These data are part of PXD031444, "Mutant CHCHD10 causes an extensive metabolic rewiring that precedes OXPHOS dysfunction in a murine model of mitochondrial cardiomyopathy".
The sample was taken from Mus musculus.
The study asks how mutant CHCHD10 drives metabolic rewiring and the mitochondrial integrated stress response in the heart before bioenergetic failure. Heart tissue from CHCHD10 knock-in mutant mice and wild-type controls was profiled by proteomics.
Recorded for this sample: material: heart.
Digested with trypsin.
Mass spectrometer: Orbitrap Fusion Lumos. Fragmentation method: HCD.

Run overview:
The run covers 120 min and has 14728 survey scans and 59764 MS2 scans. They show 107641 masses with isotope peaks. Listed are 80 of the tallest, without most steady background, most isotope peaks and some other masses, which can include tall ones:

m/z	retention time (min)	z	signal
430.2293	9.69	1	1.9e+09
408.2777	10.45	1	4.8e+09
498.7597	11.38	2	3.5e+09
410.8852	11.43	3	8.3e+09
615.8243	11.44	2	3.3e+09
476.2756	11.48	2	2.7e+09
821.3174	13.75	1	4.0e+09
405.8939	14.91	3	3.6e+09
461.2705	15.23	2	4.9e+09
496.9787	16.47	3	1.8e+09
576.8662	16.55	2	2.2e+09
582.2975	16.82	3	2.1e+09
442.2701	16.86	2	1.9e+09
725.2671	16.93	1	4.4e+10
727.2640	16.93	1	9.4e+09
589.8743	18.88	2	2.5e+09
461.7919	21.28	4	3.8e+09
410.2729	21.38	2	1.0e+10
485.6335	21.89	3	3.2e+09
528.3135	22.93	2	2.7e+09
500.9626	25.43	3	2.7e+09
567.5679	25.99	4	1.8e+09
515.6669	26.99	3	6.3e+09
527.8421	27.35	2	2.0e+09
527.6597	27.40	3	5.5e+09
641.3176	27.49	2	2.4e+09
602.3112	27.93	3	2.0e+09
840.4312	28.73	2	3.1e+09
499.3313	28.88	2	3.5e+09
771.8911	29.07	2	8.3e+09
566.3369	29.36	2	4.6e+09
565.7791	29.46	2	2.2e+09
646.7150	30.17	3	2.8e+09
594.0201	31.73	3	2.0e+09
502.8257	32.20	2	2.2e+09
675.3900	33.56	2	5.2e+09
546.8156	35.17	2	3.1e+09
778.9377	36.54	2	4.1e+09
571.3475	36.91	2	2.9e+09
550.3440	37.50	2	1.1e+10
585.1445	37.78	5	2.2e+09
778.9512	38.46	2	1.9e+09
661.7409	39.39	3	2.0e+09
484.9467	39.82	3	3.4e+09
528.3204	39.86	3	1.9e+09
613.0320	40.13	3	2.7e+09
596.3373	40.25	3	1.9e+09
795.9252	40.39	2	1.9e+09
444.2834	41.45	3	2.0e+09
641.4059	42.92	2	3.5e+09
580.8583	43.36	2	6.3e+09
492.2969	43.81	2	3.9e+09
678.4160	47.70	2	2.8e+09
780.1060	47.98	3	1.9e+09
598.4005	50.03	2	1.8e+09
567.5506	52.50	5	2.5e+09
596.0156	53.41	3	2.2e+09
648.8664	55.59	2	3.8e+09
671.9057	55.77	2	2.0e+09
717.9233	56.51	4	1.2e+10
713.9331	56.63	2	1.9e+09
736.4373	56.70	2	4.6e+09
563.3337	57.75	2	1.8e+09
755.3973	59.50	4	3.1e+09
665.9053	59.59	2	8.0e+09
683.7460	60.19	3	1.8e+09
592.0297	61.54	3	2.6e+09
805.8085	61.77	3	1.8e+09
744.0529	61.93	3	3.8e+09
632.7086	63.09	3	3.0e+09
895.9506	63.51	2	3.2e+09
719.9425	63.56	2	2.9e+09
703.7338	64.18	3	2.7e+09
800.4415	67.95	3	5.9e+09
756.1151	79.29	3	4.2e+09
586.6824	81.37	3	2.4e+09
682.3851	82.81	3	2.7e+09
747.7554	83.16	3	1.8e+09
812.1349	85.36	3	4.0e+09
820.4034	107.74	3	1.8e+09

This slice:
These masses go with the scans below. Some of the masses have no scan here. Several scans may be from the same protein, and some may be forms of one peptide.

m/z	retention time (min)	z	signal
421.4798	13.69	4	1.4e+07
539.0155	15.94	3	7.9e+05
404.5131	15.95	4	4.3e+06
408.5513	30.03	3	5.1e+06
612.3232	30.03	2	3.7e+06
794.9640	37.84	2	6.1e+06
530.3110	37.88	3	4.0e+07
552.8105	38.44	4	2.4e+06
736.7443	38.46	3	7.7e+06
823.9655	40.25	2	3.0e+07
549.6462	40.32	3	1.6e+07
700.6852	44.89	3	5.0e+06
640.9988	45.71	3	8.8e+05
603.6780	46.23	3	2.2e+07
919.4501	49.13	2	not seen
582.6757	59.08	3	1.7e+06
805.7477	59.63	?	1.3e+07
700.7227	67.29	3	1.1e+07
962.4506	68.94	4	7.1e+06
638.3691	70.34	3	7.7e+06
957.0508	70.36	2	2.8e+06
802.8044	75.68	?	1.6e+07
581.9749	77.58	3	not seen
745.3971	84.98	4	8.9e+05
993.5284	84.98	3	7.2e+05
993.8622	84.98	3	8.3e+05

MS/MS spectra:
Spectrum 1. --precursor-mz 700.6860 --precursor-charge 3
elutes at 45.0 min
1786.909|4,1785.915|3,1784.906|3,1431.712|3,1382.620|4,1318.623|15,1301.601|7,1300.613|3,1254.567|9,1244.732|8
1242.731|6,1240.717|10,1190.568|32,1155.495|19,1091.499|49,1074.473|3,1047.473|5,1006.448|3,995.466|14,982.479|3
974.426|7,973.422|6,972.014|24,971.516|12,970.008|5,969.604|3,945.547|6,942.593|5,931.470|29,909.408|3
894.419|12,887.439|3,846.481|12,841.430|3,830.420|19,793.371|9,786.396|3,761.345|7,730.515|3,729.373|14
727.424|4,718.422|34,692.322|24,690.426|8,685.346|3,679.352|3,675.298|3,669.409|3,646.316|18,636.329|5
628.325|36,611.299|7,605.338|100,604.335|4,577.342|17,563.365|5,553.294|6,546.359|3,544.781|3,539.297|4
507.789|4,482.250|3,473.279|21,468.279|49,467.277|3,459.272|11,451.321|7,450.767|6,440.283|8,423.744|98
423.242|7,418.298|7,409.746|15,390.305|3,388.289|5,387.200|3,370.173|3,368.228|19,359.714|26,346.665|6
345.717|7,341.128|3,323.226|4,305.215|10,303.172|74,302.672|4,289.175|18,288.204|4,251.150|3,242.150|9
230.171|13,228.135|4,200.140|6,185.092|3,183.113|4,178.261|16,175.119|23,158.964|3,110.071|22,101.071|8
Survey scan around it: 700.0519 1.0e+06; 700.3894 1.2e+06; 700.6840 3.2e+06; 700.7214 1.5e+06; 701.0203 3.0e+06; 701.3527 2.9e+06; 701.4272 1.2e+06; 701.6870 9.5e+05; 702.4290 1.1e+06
Matched peaks: [(605.338, "b2"), (423.744, "b4^2"), (303.172, "b2^2"), (468.279, "b1"), (1091.499, "y9-64"), (628.325, "y5-64"), (718.422, "b3"), (1190.568, "y10-64"), (931.470, "y8-64"), (359.714, "b3^2"), (692.322, "y5"), (175.119, "y1"), (110.071, "imm(H)"), (473.279, "b5^2"), (1155.495, "y9"), (830.420, "y7-64"), (577.342, "a2"), (1318.623, "y11-64"), (729.373, "y6-64"), (995.466, "y8"), (894.419, "y7"), (846.481, "b4"), (305.215, "intact tag"), (793.371, "y6"), (1254.567, "y10"), (242.150, "internal IQ"), (440.283, "a1"), (690.426, "a3"), (101.071, "imm(Q)"), (200.140, "internal QV-28"), (945.547, "b5"), (346.665, "y5^2"), (553.294, "b6^2"), (1382.620, "y11"), (228.135, "internal QV"), (288.204, "y2"), (679.352, "prec-64^3"), (544.781, "b6-17^2"), (251.150, "internal HI"), (1431.712, "y12-64"), (675.298, "y5-17")]
Hits:
#1 (+304.21)-YHIQVC(+57.02)TTTPC(+57.02)M(+15.99)LR | firm, 99%
Probable second peptide in the scan: (+304.21)-IQFK(+304.21)PDDGTTPDR, charge 3, m/z 700.05; its peaks: y3 387.200, b2 546.359, y6 646.316, y7 761.345, y9 973.422

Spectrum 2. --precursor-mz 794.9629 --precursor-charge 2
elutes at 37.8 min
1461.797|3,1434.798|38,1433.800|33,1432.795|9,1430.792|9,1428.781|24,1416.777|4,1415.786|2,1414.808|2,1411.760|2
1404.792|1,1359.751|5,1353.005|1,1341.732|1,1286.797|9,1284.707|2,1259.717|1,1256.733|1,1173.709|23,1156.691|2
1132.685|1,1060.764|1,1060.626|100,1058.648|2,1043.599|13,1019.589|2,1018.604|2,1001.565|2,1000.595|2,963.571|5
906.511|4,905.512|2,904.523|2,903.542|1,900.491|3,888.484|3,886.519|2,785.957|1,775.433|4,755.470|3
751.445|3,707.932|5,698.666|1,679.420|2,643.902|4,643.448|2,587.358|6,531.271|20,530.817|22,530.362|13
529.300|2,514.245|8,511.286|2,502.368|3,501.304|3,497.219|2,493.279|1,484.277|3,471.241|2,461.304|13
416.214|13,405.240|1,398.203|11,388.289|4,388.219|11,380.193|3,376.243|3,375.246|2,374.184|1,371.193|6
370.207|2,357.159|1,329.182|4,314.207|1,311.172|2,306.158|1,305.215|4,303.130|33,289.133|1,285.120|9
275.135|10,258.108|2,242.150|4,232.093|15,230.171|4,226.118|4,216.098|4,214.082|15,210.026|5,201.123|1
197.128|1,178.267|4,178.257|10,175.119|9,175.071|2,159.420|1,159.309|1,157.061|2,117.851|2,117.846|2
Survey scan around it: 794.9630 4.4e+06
Matched peaks: [(1060.626, "y6"), (303.130, "b4"), (1173.709, "y7"), (530.817, "y6^2"), (531.271, "y4"), (232.093, "b3"), (214.082, "b3-18"), (416.214, "b5"), (1043.599, "y6-17"), (530.362, "internal PK(+304.21)"), (388.219, "a5"), (398.203, "b5-18"), (275.135, "a4"), (175.119, "y1"), (285.120, "b4-18"), (1286.797, "y8"), (514.245, "y4-17"), (587.358, "y7^2"), (963.571, "y5"), (707.932, "y10^2"), (242.150, "internal GAL"), (643.902, "y8^2"), (216.098, "internal SGA"), (305.215, "intact tag"), (329.182, "internal SGAL"), (226.118, "internal PQ"), (502.368, "internal PK(+304.21)-28"), (501.304, "a6"), (755.470, "internal PK(+304.21)PQ"), (751.445, "y11^2"), (1058.648, "b8"), (529.300, "b6"), (1414.808, "b11"), (886.519, "internal PK(+304.21)PQM"), (511.286, "b6-18"), (679.420, "y9^2"), (175.071, "b2"), (643.448, "internal LPK(+304.21)"), (1156.691, "y7-17"), (157.061, "b2-18"), (785.957, "prec-18^2"), (306.158, "y2"), (357.159, "internal PQM"), (289.133, "y2-17")]
Hits:
#1 SSGALLPK(+304.21)PQMR | firm, 99%

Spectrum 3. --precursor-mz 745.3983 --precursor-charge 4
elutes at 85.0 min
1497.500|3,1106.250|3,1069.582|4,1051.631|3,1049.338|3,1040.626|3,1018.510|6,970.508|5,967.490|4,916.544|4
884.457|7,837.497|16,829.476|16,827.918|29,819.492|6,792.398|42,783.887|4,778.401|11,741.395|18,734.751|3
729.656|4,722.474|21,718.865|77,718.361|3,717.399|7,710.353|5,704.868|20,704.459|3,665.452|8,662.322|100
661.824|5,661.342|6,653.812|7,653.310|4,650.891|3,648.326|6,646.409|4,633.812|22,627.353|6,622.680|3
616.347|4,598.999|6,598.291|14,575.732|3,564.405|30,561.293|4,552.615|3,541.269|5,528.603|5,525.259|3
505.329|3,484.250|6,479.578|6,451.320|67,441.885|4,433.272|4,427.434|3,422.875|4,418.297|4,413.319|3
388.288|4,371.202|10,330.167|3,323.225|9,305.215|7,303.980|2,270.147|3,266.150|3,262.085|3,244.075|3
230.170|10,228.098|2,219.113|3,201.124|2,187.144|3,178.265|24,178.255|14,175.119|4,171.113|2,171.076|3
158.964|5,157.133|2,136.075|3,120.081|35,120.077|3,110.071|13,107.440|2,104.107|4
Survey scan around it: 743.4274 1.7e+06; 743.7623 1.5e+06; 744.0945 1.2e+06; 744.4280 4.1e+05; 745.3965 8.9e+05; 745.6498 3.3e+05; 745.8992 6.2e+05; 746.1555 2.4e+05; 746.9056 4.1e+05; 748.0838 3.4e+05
Matched peaks: [(662.322, "b11^2"), (718.865, "b12^2"), (451.320, "y1"), (792.398, "b13^2"), (120.081, "imm(F)"), (564.405, "y2"), (827.918, "b14^2"), (633.812, "b10^2"), (722.474, "y4"), (741.395, "b4"), (837.497, "y5"), (598.291, "b9^2"), (110.071, "imm(H)"), (371.202, "b4^2"), (665.452, "y3"), (884.457, "b15^2"), (653.812, "b11-17^2"), (305.215, "intact tag"), (484.250, "b6^2"), (627.353, "b3"), (819.492, "y5-18"), (710.353, "b12-17^2"), (541.269, "b8^2"), (783.887, "b13-17^2"), (967.490, "b6"), (653.310, "b11-18^2"), (433.272, "b1"), (330.167, "internal TLD"), (262.085, "internal C(+57.02)T"), (1051.631, "y7"), (219.113, "internal FA"), (244.075, "internal C(+57.02)T-18"), (704.459, "y4-18"), (171.113, "internal GL")]
Hits:
#1 (+304.21)-QGHNPEGGNAGLFALC(+57.02)TLDGTLK(+304.21) | firm, 99%

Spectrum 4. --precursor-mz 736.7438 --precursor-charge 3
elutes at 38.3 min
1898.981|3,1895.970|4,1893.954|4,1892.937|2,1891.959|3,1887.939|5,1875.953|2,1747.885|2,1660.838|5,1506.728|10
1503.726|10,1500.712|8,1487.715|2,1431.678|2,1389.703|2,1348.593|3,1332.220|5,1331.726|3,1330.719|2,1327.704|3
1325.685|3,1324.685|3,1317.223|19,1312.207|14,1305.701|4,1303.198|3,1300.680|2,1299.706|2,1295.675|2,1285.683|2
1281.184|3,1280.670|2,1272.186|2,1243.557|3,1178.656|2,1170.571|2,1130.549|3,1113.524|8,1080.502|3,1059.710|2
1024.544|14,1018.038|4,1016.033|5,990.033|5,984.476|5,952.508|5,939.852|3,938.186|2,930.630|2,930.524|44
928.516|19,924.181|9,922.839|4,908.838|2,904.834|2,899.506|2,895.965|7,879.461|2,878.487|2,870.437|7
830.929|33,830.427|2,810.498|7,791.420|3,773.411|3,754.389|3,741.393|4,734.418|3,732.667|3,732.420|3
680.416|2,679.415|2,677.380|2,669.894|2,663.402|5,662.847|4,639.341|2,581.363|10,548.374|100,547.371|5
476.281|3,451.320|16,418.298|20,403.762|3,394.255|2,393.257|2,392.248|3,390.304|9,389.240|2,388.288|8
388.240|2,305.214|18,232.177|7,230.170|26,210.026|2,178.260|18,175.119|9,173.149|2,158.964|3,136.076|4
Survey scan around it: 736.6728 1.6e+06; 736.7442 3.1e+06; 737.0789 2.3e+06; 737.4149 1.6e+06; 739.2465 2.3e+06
Matched peaks: [(548.374, "y2"), (830.929, "b8^2"), (418.298, "b1"), (305.214, "intact tag"), (451.320, "y1"), (581.363, "b2"), (390.304, "a1"), (1113.524, "b6"), (895.965, "y9^2"), (870.437, "b4"), (663.402, "y3"), (984.476, "b5"), (1660.838, "b8"), (136.076, "imm(Y)"), (741.393, "b3"), (773.411, "b7^2"), (791.420, "internal NEK(+304.21)D"), (734.418, "y7^2"), (677.380, "internal EK(+304.21)D"), (669.894, "y6^2"), (879.461, "b9^2")]
Hits:
#1 (+304.21)-LYC(+57.02)ENEK(+304.21)DPK(+304.21) | firm, 99%

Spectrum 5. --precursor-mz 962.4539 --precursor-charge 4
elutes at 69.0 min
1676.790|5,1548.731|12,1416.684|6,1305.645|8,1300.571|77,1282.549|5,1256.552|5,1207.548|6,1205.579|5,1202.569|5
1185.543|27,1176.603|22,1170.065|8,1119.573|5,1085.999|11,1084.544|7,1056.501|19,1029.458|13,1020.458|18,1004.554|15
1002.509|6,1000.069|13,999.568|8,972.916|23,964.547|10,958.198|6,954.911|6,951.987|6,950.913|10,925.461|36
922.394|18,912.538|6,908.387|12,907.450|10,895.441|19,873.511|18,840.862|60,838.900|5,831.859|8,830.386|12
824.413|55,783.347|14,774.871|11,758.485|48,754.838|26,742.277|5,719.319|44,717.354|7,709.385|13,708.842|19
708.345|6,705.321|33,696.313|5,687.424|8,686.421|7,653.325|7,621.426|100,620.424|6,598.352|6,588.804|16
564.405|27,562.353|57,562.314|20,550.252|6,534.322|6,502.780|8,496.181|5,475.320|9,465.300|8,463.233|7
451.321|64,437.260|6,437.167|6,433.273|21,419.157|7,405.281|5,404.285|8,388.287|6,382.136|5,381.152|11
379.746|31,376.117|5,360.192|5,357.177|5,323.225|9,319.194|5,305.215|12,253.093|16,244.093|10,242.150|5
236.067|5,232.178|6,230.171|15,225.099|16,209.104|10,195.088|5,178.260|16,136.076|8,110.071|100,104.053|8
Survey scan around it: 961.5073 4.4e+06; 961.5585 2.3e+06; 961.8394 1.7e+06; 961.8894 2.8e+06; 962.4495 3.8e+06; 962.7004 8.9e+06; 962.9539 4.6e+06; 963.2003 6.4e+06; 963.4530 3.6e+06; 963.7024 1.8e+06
Matched peaks: [(110.071, "imm(H)"), (621.426, "y3"), (1300.571, "b8"), (451.321, "y1"), (840.862, "b12^2"), (824.413, "b4"), (758.485, "y4"), (719.319, "b9^2"), (925.461, "b5"), (379.746, "y4^2"), (564.405, "y2"), (1185.543, "b7"), (754.838, "b10^2"), (972.916, "b14^2"), (1176.603, "y8"), (433.273, "b1"), (562.314, "b2"), (895.441, "y13^2"), (708.842, "y10-17^2"), (1056.501, "b6"), (922.394, "b13^2"), (873.511, "y5"), (1020.458, "b15-18^2"), (253.093, "internal DH"), (225.099, "internal DH-28"), (588.804, "y8^2"), (1004.554, "y6"), (783.347, "b11^2"), (1029.458, "b15^2"), (709.385, "b3"), (830.386, "y12-17^2"), (305.215, "intact tag"), (1548.731, "y11"), (1085.999, "b16^2"), (381.152, "internal DHAG"), (774.871, "y11^2"), (907.450, "b5-18"), (209.104, "internal HA"), (244.093, "internal QD"), (1170.065, "y18^2"), (502.780, "y6^2"), (1305.645, "y9"), (136.076, "imm(Y)"), (831.859, "b12-18^2"), (104.053, "imm(M)"), (717.354, "y10^2"), (653.325, "y9^2"), (958.198, "prec-17^4"), (1207.548, "b18^2"), (534.322, "a2"), (708.345, "y10-18^2"), (437.260, "y5^2"), (437.167, "internal GDYT"), (1416.684, "y10-17"), (951.987, "y14^2"), (1002.509, "y15^2"), (195.088, "internal HG"), (1119.573, "y7"), (242.150, "internal LQ"), (1282.549, "b8-18"), (357.177, "internal LQD"), (376.117, "internal MED"), (405.281, "a1"), (1205.579, "y19^2"), (838.900, "y12^2"), (1676.790, "y12"), (382.136, "internal EDH")]
Hits:
#1 (+304.21)-QEFDTMEDHAGDYTLLQDQEGDMDHGLK(+304.21) | firm, 99%

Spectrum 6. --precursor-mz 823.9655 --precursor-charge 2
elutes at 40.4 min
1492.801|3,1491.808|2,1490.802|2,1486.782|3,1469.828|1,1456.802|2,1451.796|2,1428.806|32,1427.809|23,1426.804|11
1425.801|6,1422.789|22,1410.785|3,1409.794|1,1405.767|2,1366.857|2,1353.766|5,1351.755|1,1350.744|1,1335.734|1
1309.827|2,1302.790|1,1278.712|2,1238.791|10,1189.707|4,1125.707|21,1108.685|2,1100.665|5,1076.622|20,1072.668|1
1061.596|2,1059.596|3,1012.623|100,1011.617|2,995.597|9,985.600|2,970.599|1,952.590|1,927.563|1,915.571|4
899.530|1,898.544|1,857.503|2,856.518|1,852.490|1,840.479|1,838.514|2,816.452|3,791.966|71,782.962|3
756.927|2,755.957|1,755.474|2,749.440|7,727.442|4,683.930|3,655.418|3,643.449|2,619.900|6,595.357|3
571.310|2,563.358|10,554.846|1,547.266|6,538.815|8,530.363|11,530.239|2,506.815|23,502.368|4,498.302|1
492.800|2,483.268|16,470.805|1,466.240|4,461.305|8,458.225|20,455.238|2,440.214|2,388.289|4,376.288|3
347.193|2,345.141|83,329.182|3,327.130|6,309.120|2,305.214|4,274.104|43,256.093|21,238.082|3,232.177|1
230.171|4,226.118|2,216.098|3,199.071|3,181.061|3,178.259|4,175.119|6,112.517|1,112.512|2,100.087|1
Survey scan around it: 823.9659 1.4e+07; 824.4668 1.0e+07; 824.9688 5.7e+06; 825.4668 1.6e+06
Matched peaks: [(1012.623, "y6-64"), (345.141, "b4"), (791.966, "prec-64^2"), (274.104, "b3"), (506.815, "y6-64^2"), (1125.707, "y7-64"), (256.093, "b3-18"), (458.225, "b5"), (1076.622, "y6"), (483.268, "y4-64"), (1238.791, "y8-64"), (563.358, "y7-64^2"), (538.815, "y6^2"), (327.130, "b4-18"), (175.119, "y1"), (547.266, "y4"), (1100.665, "b8"), (915.571, "y5-64"), (1189.707, "y7"), (305.214, "intact tag"), (216.098, "internal SGA"), (199.071, "b2-18"), (1059.596, "y6-17"), (595.357, "y7^2"), (329.182, "internal SGAL"), (643.449, "internal LPK(+304.21)"), (1366.857, "y10-64"), (440.214, "b5-18"), (571.310, "b6"), (1309.827, "y9-64"), (530.239, "y4-17"), (755.474, "internal PK(+304.21)PQ"), (1302.790, "y8"), (1072.668, "a8")]
Hits:
#1 (+42.01)-SSGALLPK(+304.21)PQM(+15.99)R | firm, 99%

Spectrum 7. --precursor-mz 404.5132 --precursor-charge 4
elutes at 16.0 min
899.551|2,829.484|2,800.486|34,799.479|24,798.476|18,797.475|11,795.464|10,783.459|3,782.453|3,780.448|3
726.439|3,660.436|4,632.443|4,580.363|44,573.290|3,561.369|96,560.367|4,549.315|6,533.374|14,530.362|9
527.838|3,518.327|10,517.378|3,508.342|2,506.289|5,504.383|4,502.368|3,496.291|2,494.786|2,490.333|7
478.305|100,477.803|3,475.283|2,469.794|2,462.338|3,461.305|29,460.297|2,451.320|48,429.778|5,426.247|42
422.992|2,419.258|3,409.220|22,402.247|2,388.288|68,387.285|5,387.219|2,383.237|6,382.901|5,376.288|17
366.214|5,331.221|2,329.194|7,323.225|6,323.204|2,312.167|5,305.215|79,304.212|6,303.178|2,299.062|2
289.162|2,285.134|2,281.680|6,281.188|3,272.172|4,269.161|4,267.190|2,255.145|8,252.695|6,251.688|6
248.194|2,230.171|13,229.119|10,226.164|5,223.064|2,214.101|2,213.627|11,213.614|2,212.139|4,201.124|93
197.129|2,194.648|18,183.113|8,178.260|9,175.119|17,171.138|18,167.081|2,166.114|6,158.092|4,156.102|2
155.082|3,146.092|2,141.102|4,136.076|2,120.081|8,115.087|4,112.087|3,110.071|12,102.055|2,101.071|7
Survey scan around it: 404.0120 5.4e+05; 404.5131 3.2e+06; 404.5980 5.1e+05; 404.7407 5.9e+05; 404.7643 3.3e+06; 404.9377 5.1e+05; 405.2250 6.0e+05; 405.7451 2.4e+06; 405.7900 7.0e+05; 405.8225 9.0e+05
Matched peaks: [(478.305, "y6^2"), (561.369, "b3"), (305.215, "intact tag"), (426.247, "y4"), (409.220, "y4-17"), (175.119, "y1"), (533.374, "a3"), (213.627, "y4^2"), (255.145, "y2-17"), (329.194, "y3"), (101.071, "a2"), (312.167, "y3-17"), (429.778, "y5^2"), (158.092, "y1-17"), (632.443, "a4"), (660.436, "b4"), (272.172, "y2"), (527.838, "y7^2"), (112.087, "imm(R-17)"), (281.188, "b3^2"), (469.794, "y6-17^2")]
Hits:
#1 AGK(+304.21)VPK(+304.21)PGPR | firm, 99%

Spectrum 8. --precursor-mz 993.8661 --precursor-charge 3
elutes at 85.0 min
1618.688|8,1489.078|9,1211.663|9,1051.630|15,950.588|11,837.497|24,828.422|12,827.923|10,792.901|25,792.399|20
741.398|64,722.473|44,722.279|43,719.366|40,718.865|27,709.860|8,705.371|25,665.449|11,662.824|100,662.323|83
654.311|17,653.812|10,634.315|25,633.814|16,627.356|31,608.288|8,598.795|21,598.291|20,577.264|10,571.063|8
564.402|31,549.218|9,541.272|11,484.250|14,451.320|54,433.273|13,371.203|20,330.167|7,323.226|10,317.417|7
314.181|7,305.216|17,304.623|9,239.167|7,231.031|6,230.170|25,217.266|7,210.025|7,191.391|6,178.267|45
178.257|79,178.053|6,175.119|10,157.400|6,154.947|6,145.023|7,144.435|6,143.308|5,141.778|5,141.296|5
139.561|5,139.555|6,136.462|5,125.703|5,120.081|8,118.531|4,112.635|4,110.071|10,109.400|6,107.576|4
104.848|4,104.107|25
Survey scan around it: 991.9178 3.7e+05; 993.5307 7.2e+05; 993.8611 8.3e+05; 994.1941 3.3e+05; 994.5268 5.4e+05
Matched peaks: [(662.824, "b11^2 M+1"), (662.323, "b11^2"), (741.398, "b4"), (451.320, "y1"), (722.473, "y4"), (719.366, "b12^2 M+1"), (564.402, "y2"), (627.356, "b3"), (718.865, "b12^2"), (634.315, "b10^2 M+1"), (792.901, "b13^2 M+1"), (837.497, "y5"), (598.795, "b9^2 M+1"), (371.203, "b4^2"), (598.291, "b9^2"), (792.399, "b13^2"), (305.216, "intact tag"), (654.311, "b11-17^2 M+1"), (633.814, "b10^2"), (1051.630, "y7"), (484.250, "b6^2"), (433.273, "b1"), (828.422, "b14^2 M+1"), (665.449, "y3"), (950.588, "y6"), (541.272, "b8^2"), (110.071, "imm(H)"), (653.812, "b11-17^2"), (827.923, "b14^2"), (1211.663, "y8"), (120.081, "imm(F)"), (709.860, "b12-18^2"), (314.181, "b3^2"), (330.167, "internal TLD")]
Hits:
#1 (+304.21)-QGHNPEGGNAGLFALC(+57.02)TLDGTLK(+304.21) as its M+1 isotope | firm, 99%

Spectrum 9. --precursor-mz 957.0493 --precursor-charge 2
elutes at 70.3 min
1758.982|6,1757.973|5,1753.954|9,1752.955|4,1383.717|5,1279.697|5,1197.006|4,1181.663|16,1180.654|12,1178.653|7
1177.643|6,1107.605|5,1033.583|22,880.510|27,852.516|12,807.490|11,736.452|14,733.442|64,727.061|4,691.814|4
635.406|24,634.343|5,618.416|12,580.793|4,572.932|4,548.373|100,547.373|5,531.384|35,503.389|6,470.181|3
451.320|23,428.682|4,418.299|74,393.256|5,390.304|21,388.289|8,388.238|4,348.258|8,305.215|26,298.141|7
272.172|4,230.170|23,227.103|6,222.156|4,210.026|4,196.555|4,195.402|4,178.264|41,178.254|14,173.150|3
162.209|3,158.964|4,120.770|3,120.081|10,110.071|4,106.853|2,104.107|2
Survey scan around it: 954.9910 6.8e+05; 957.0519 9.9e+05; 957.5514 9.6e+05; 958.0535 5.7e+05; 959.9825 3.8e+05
Matched peaks: [(548.373, "y2"), (418.299, "b1"), (733.442, "b4"), (531.384, "b2"), (880.510, "b5"), (305.215, "intact tag"), (635.406, "y3"), (451.320, "y1"), (1033.583, "y7"), (390.304, "a1"), (1181.663, "y8 M+1"), (736.452, "y4"), (618.416, "b3"), (852.516, "a5"), (1180.654, "y8"), (807.490, "y5"), (120.081, "imm(F)"), (1178.653, "b8 M+1"), (298.141, "internal PEA"), (503.389, "a2"), (227.103, "internal PE"), (1177.643, "b8")]
Hits:
#1 (+304.21)-LISDFPEATSPK(+304.21) | firm, 99%

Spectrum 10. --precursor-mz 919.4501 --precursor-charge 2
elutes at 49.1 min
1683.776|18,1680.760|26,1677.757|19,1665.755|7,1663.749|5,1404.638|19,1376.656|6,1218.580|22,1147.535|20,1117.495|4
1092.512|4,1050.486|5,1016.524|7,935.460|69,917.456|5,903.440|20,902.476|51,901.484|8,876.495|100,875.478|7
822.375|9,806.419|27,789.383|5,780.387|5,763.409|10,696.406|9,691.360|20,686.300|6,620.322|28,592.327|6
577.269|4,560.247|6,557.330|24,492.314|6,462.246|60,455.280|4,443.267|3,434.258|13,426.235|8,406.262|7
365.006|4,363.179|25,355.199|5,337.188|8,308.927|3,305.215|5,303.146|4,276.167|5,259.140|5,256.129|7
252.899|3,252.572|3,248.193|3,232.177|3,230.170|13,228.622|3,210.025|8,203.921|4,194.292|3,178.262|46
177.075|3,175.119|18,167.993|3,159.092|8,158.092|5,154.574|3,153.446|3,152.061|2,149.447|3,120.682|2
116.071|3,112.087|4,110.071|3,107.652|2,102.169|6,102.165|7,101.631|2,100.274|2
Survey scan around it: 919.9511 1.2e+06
Matched peaks: [(935.460, "y8"), (462.246, "y3"), (620.322, "b3"), (1218.580, "y11"), (903.440, "b6"), (691.360, "b4"), (1147.535, "y10"), (1404.638, "y13"), (175.119, "y1"), (434.258, "b1"), (822.375, "y7"), (159.092, "imm(W)"), (1016.524, "b7"), (406.262, "a1"), (592.327, "a3"), (1376.656, "b11"), (560.247, "y4-17"), (305.215, "intact tag"), (158.092, "y1-17"), (276.167, "y2"), (259.140, "y2-17"), (1050.486, "y9"), (917.456, "y8-18"), (577.269, "y4"), (112.087, "imm(R-17)")]
Hits:
#1 (+304.21)-EGQ(+0.98)APDLGTSDWTR | firm, 98%

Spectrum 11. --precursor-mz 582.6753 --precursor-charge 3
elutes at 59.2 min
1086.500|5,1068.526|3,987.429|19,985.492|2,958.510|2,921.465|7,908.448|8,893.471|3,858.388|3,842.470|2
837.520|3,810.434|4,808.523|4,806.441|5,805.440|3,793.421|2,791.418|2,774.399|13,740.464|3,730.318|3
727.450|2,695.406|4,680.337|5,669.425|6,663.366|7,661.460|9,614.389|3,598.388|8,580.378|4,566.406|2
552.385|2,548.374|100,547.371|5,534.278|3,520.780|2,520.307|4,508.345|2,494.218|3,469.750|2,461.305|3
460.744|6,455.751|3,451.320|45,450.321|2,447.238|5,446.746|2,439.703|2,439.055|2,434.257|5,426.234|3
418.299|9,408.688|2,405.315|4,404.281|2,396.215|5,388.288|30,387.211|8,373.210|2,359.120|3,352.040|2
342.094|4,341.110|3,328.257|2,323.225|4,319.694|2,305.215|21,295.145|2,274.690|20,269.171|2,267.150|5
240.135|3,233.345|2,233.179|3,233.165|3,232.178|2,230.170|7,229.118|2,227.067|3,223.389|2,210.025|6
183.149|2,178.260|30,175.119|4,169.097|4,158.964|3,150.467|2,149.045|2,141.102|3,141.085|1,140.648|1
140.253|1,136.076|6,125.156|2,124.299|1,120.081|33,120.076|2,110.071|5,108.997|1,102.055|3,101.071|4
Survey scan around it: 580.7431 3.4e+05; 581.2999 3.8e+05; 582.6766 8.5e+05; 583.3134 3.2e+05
Matched peaks: [(548.374, "y2"), (451.320, "y1"), (120.081, "imm(F)"), (305.215, "intact tag"), (274.690, "y2^2"), (774.399, "b4-17"), (661.460, "y3"), (387.211, "b4-18^2"), (921.465, "b5-17"), (663.366, "internal DDK(+304.21)"), (460.744, "b5-18^2"), (267.150, "internal FF-28"), (396.215, "b4^2"), (810.434, "internal DDK(+304.21)F"), (808.523, "y4"), (342.094, "b3-17"), (101.071, "a1"), (580.378, "internal K(+304.21)F"), (695.406, "internal DK(+304.21)F"), (359.120, "b3"), (341.110, "b3-18"), (227.067, "b2-17"), (534.278, "b6-18^2"), (1068.526, "b6-17"), (552.385, "internal K(+304.21)F-28"), (791.418, "b4"), (469.750, "b5^2"), (727.450, "internal K(+304.21)FF"), (842.470, "internal DK(+304.21)FF"), (295.145, "internal FF")]
Hits:
#1 QDDK(+304.21)FFLPK(+304.21) | firm, 99%

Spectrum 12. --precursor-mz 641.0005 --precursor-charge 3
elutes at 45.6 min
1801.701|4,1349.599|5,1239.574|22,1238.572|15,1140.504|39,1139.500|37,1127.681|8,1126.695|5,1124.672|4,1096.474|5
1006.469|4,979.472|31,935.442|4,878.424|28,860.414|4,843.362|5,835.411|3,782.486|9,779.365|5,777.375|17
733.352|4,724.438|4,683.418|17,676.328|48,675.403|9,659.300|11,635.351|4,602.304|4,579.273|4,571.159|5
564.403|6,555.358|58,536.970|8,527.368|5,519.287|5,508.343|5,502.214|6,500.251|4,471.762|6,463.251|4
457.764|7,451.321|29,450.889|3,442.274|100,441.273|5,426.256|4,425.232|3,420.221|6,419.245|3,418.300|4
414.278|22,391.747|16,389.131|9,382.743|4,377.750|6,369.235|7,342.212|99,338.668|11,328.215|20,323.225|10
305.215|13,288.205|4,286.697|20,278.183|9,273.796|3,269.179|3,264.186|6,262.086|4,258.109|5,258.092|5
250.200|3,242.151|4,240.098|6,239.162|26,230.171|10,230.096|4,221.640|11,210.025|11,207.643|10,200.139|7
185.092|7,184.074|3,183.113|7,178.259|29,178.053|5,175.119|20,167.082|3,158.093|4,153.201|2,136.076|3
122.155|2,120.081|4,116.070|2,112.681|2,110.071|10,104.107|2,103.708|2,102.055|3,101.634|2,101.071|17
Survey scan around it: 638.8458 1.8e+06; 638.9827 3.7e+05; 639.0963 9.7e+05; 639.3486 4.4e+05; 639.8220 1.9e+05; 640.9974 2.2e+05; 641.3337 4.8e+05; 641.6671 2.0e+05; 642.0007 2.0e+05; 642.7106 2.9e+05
Matched peaks: [(442.274, "b1"), (342.212, "b3^2"), (555.358, "b2"), (676.328, "y5"), (1140.504, "y9 M+1"), (1139.500, "y9"), (979.472, "y8"), (878.424, "y7"), (414.278, "a1"), (1239.574, "y10 M+1"), (175.119, "y1"), (683.418, "b3"), (101.071, "imm(Q)"), (777.375, "y6"), (391.747, "b4^2"), (1238.572, "y10"), (305.215, "intact tag"), (659.300, "y5-17"), (221.640, "b1^2"), (338.668, "y5^2"), (110.071, "imm(H)"), (389.131, "internal PC(+57.02)M"), (782.486, "b4"), (278.183, "b2^2"), (471.762, "b5^2"), (502.214, "internal PC(+57.02)ML"), (527.368, "a2"), (258.092, "internal PC(+57.02)"), (1349.599, "y11-17"), (230.096, "internal PC(+57.02)-28"), (860.414, "y7-18"), (579.273, "y4"), (262.086, "internal C(+57.02)T"), (158.093, "y1-17"), (288.205, "y2"), (242.151, "internal IQ"), (382.743, "b4-18^2"), (463.251, "b5-17^2"), (419.245, "y3"), (269.179, "b2-18^2")]
Hits:
#1 (+304.21)-HIQVC(+57.02)TTTPC(+57.02)MLR | firm, 99%

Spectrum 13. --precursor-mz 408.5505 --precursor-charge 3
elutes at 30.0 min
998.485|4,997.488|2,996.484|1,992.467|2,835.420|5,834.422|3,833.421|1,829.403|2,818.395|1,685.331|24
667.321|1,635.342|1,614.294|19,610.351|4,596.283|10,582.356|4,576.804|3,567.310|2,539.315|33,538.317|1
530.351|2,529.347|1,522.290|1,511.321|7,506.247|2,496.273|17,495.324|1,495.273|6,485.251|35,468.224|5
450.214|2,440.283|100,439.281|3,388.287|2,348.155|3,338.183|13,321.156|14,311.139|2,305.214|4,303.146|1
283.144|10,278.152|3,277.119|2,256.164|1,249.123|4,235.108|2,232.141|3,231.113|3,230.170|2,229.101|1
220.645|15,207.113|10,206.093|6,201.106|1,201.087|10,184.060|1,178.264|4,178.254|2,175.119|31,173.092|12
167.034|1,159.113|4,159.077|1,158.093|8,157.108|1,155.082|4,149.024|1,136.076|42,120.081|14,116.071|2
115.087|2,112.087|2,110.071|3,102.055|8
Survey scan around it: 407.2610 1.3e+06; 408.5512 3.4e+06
Matched peaks: [(136.076, "imm(Y)"), (485.251, "y3"), (539.315, "b2"), (175.119, "y1"), (685.331, "y5"), (614.294, "y4"), (321.156, "y2-17"), (120.081, "imm(F)"), (338.183, "y2"), (173.092, "internal AE-28"), (201.087, "internal AE"), (207.113, "internal YA-28"), (283.144, "internal FY-28"), (596.283, "y4-18"), (102.055, "imm(E)"), (158.093, "y1-17"), (511.321, "a2"), (468.224, "y3-17"), (610.351, "b3"), (582.356, "a3"), (249.123, "internal EF-28"), (305.214, "intact tag"), (348.155, "internal AEF"), (112.087, "imm(R-17)"), (235.108, "internal YA"), (311.139, "internal FY"), (277.119, "internal EF"), (667.321, "y5-18"), (157.108, "y1-18")]
Hits:
#1 (+304.21)-AYAEFYR | firm, 98%

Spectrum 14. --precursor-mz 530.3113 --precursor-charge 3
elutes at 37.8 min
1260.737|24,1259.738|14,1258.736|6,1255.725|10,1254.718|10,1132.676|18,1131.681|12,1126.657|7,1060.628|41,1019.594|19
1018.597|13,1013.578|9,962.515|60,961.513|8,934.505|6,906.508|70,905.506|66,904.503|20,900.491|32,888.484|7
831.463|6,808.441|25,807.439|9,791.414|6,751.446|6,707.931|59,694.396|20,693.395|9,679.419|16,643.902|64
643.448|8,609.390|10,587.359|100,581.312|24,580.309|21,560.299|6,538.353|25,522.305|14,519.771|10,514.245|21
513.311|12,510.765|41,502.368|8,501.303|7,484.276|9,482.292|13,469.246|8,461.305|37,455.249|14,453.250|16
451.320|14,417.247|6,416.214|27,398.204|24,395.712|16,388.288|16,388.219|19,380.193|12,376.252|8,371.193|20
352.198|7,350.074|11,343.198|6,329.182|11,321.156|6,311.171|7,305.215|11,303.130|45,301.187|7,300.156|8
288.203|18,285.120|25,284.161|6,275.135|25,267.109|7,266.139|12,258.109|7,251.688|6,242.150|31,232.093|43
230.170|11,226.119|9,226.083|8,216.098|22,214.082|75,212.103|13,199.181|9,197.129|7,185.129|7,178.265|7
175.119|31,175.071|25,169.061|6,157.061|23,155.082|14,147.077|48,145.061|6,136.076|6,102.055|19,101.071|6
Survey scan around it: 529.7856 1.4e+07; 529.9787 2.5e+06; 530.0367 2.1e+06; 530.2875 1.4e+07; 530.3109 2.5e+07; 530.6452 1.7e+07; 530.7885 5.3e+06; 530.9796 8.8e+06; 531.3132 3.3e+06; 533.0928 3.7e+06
Same neutral mass as scan 2, at another charge and at about the same time. Recurring here: scan 2's b5, y1, y6, y7^2, y8^2, y9^2, y10^2 and y11^2.
Matched peaks: [(587.359, "y7^2"), (214.082, "b3-18"), (643.902, "y8^2"), (707.931, "y10^2"), (147.077, "a2"), (303.130, "b4"), (232.093, "b3"), (1060.628, "y6"), (242.150, "internal GAL"), (175.119, "y1"), (416.214, "b5"), (175.071, "b2"), (285.120, "b4-18"), (275.135, "a4"), (398.204, "b5-18"), (157.061, "b2-18"), (216.098, "internal SGA"), (514.245, "y4-17"), (388.219, "a5"), (679.419, "y9^2"), (522.305, "y6-17^2"), (482.292, "y5^2"), (266.139, "y4^2"), (305.215, "intact tag"), (329.182, "internal SGAL"), (643.448, "internal LPK(+304.21)"), (501.303, "y11^3"), (101.071, "imm(Q)"), (751.446, "y11^2")]
Hits:
#1 SSGALLPK(+304.21)PQMR | firm, 99%

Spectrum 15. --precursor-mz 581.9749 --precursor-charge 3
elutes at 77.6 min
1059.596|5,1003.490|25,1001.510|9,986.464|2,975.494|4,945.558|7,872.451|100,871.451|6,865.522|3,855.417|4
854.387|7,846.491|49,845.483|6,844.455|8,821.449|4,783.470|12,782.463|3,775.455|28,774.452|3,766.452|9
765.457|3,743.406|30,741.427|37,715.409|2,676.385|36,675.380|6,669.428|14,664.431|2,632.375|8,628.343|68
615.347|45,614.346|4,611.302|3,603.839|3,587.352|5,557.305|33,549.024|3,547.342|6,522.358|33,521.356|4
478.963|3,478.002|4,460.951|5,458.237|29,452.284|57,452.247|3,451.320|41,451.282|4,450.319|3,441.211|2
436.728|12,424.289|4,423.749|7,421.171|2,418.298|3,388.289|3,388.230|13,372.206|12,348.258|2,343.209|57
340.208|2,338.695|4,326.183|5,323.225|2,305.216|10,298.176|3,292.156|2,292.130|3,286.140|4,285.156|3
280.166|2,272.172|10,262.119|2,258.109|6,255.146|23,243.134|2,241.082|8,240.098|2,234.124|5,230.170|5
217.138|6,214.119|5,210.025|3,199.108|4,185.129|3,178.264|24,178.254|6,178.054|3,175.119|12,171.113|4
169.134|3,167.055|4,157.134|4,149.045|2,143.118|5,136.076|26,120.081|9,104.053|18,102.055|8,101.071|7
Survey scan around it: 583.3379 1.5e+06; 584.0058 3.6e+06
Matched peaks: [(872.451, "b4"), (628.343, "y6"), (343.209, "y3"), (452.284, "b1"), (615.347, "b2"), (741.427, "y7"), (557.305, "y5"), (743.406, "b3"), (458.237, "y4"), (136.076, "imm(Y)"), (1003.490, "b5"), (255.146, "y2-17"), (104.053, "imm(M)"), (175.119, "y1"), (272.172, "y2"), (305.216, "intact tag"), (1001.510, "y9"), (120.081, "imm(F)"), (844.455, "a4"), (102.055, "imm(E)"), (101.071, "imm(Q)"), (258.109, "internal QE"), (143.118, "internal AV-28"), (326.183, "y3-17"), (587.352, "a2"), (424.289, "a1"), (975.494, "a5"), (171.113, "internal AV"), (286.140, "internal AVD"), (855.417, "b4-17"), (157.134, "internal LA-28"), (185.129, "internal LA"), (292.130, "internal YQ"), (715.409, "a3"), (421.171, "internal YQE"), (441.211, "y4-17"), (240.098, "internal QE-18"), (986.464, "b5-17")]
Hits:
#1 (+304.21)-FYQEMLAVDAPR | firm, 99%

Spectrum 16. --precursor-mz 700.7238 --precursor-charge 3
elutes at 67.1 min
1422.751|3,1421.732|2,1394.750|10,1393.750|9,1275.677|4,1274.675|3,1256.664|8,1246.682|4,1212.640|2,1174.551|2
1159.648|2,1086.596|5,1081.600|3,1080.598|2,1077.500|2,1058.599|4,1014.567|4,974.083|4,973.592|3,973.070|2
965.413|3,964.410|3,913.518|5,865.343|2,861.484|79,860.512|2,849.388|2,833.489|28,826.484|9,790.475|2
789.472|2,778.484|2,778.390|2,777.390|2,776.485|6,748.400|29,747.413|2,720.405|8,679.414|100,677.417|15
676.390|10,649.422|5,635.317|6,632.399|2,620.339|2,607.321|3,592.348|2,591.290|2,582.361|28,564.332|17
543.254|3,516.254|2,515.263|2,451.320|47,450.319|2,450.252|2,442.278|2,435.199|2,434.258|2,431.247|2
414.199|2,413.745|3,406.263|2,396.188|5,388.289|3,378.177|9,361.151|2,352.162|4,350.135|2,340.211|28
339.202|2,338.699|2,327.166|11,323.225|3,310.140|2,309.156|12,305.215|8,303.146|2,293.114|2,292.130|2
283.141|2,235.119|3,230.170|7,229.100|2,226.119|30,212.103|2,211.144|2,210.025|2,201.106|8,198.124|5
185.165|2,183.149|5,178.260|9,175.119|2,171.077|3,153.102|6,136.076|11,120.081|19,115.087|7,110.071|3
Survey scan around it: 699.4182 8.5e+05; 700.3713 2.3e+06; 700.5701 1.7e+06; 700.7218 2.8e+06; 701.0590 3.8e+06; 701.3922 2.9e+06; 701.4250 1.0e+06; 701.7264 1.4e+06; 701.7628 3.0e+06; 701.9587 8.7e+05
Matched peaks: [(679.414, "y3"), (861.484, "b7"), (451.320, "y1"), (226.119, "internal PQ"), (748.400, "b6"), (340.211, "y3^2"), (833.489, "y12^2"), (582.361, "y2"), (120.081, "imm(F)"), (309.156, "b5-18^2"), (327.166, "internal PQT"), (136.076, "imm(Y)"), (1394.750, "a12 M+1"), (826.484, "y4"), (1393.750, "a12"), (720.405, "a6"), (201.106, "internal PM-28"), (1256.664, "b11-18"), (305.215, "intact tag"), (635.317, "b5"), (198.124, "internal PQ-28"), (1086.596, "b9"), (183.149, "internal LP-28"), (913.518, "y5"), (1246.682, "a11"), (1275.677, "b11 M+1"), (1014.567, "y6"), (1058.599, "a9"), (607.321, "a5"), (1274.675, "b11"), (413.745, "y4^2"), (229.100, "internal PM"), (211.144, "internal LP"), (1421.732, "b12"), (339.202, "internal LPQ"), (303.146, "b2-17"), (620.339, "y8^2"), (414.199, "internal PQTS"), (431.247, "b7^2"), (435.199, "b3")]
Hits:
#1 YRDTVLLPQTSFPMK(+304.21) | firm, 99%

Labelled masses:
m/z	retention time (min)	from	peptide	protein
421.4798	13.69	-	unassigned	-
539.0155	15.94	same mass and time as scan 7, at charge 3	AGK(+304.21)VPK(+304.21)PGPR	Ndufv2
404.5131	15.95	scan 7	AGK(+304.21)VPK(+304.21)PGPR	Ndufv2
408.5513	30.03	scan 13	(+304.21)-AYAEFYR	Cox6c
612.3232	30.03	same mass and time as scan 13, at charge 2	(+304.21)-AYAEFYR	Cox6c
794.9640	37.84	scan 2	SSGALLPK(+304.21)PQMR	Cox6c
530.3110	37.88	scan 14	SSGALLPK(+304.21)PQMR	Cox6c
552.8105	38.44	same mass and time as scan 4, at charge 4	(+304.21)-LYC(+57.02)ENEK(+304.21)DPK(+304.21)	Iars2
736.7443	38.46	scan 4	(+304.21)-LYC(+57.02)ENEK(+304.21)DPK(+304.21)	Iars2
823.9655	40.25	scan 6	(+42.01)-SSGALLPK(+304.21)PQM(+15.99)R	Cox6c
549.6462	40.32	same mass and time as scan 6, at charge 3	(+42.01)-SSGALLPK(+304.21)PQM(+15.99)R	Cox6c
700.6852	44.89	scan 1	(+304.21)-YHIQVC(+57.02)TTTPC(+57.02)M(+15.99)LR	Ndufv2
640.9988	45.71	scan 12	(+304.21)-HIQVC(+57.02)TTTPC(+57.02)MLR	Ndufv2
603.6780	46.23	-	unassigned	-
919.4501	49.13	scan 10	(+304.21)-EGQ(+0.98)APDLGTSDWTR	Mapt
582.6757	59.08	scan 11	QDDK(+304.21)FFLPK(+304.21)	Ide
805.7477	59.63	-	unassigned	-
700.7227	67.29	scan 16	YRDTVLLPQTSFPMK(+304.21)	Iars2
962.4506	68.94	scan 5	(+304.21)-QEFDTMEDHAGDYTLLQDQEGDMDHGLK(+304.21)	Mapt
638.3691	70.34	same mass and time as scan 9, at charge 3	(+304.21)-LISDFPEATSPK(+304.21)	Kng1
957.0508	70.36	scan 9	(+304.21)-LISDFPEATSPK(+304.21)	Kng1
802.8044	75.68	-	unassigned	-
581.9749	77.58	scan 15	(+304.21)-FYQEMLAVDAPR	Ide
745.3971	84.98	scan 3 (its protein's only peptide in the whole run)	(+304.21)-QGHNPEGGNAGLFALC(+57.02)TLDGTLK(+304.21)	Itfg2 (rests on one peptide)
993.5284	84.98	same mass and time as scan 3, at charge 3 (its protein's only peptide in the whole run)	(+304.21)-QGHNPEGGNAGLFALC(+57.02)TLDGTLK(+304.21)	Itfg2 (rests on one peptide)
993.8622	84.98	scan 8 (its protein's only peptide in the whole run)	(+304.21)-QGHNPEGGNAGLFALC(+57.02)TLDGTLK(+304.21) as its M+1 isotope	Itfg2 (rests on one peptide)

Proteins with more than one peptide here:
- Scans 1, 7 and 12: 3 peptides of NADH dehydrogenase [ubiquinone] flavoprotein 2, mitochondrial (Ndufv2, Q9D6J6). These scans cover residues 129-142 and 209-218 of its 248 residues.
- Scans 2, 6, 13 and 14: 2 peptides of Cytochrome c oxidase subunit 6C (Cox6c, Q9CPQ1). These scans cover residues 2-13 and 49-55 of its 76 residues.
- Scans 4 and 16: 2 peptides of Isoleucine--tRNA ligase, mitochondrial (Iars2, Q8BIJ6). These scans cover residues 60-74 and 806-815 of its 1012 residues.
- Scans 5 and 10: 2 peptides of Microtubule-associated protein tau (Mapt, P10637). These scans cover residues 6-33 and 117-130 of its 733 residues.
- Scans 11 and 15: 2 peptides of Insulin-degrading enzyme (Ide, Q9JHR7). These scans cover residues 563-571 and 939-950 of its 1019 residues.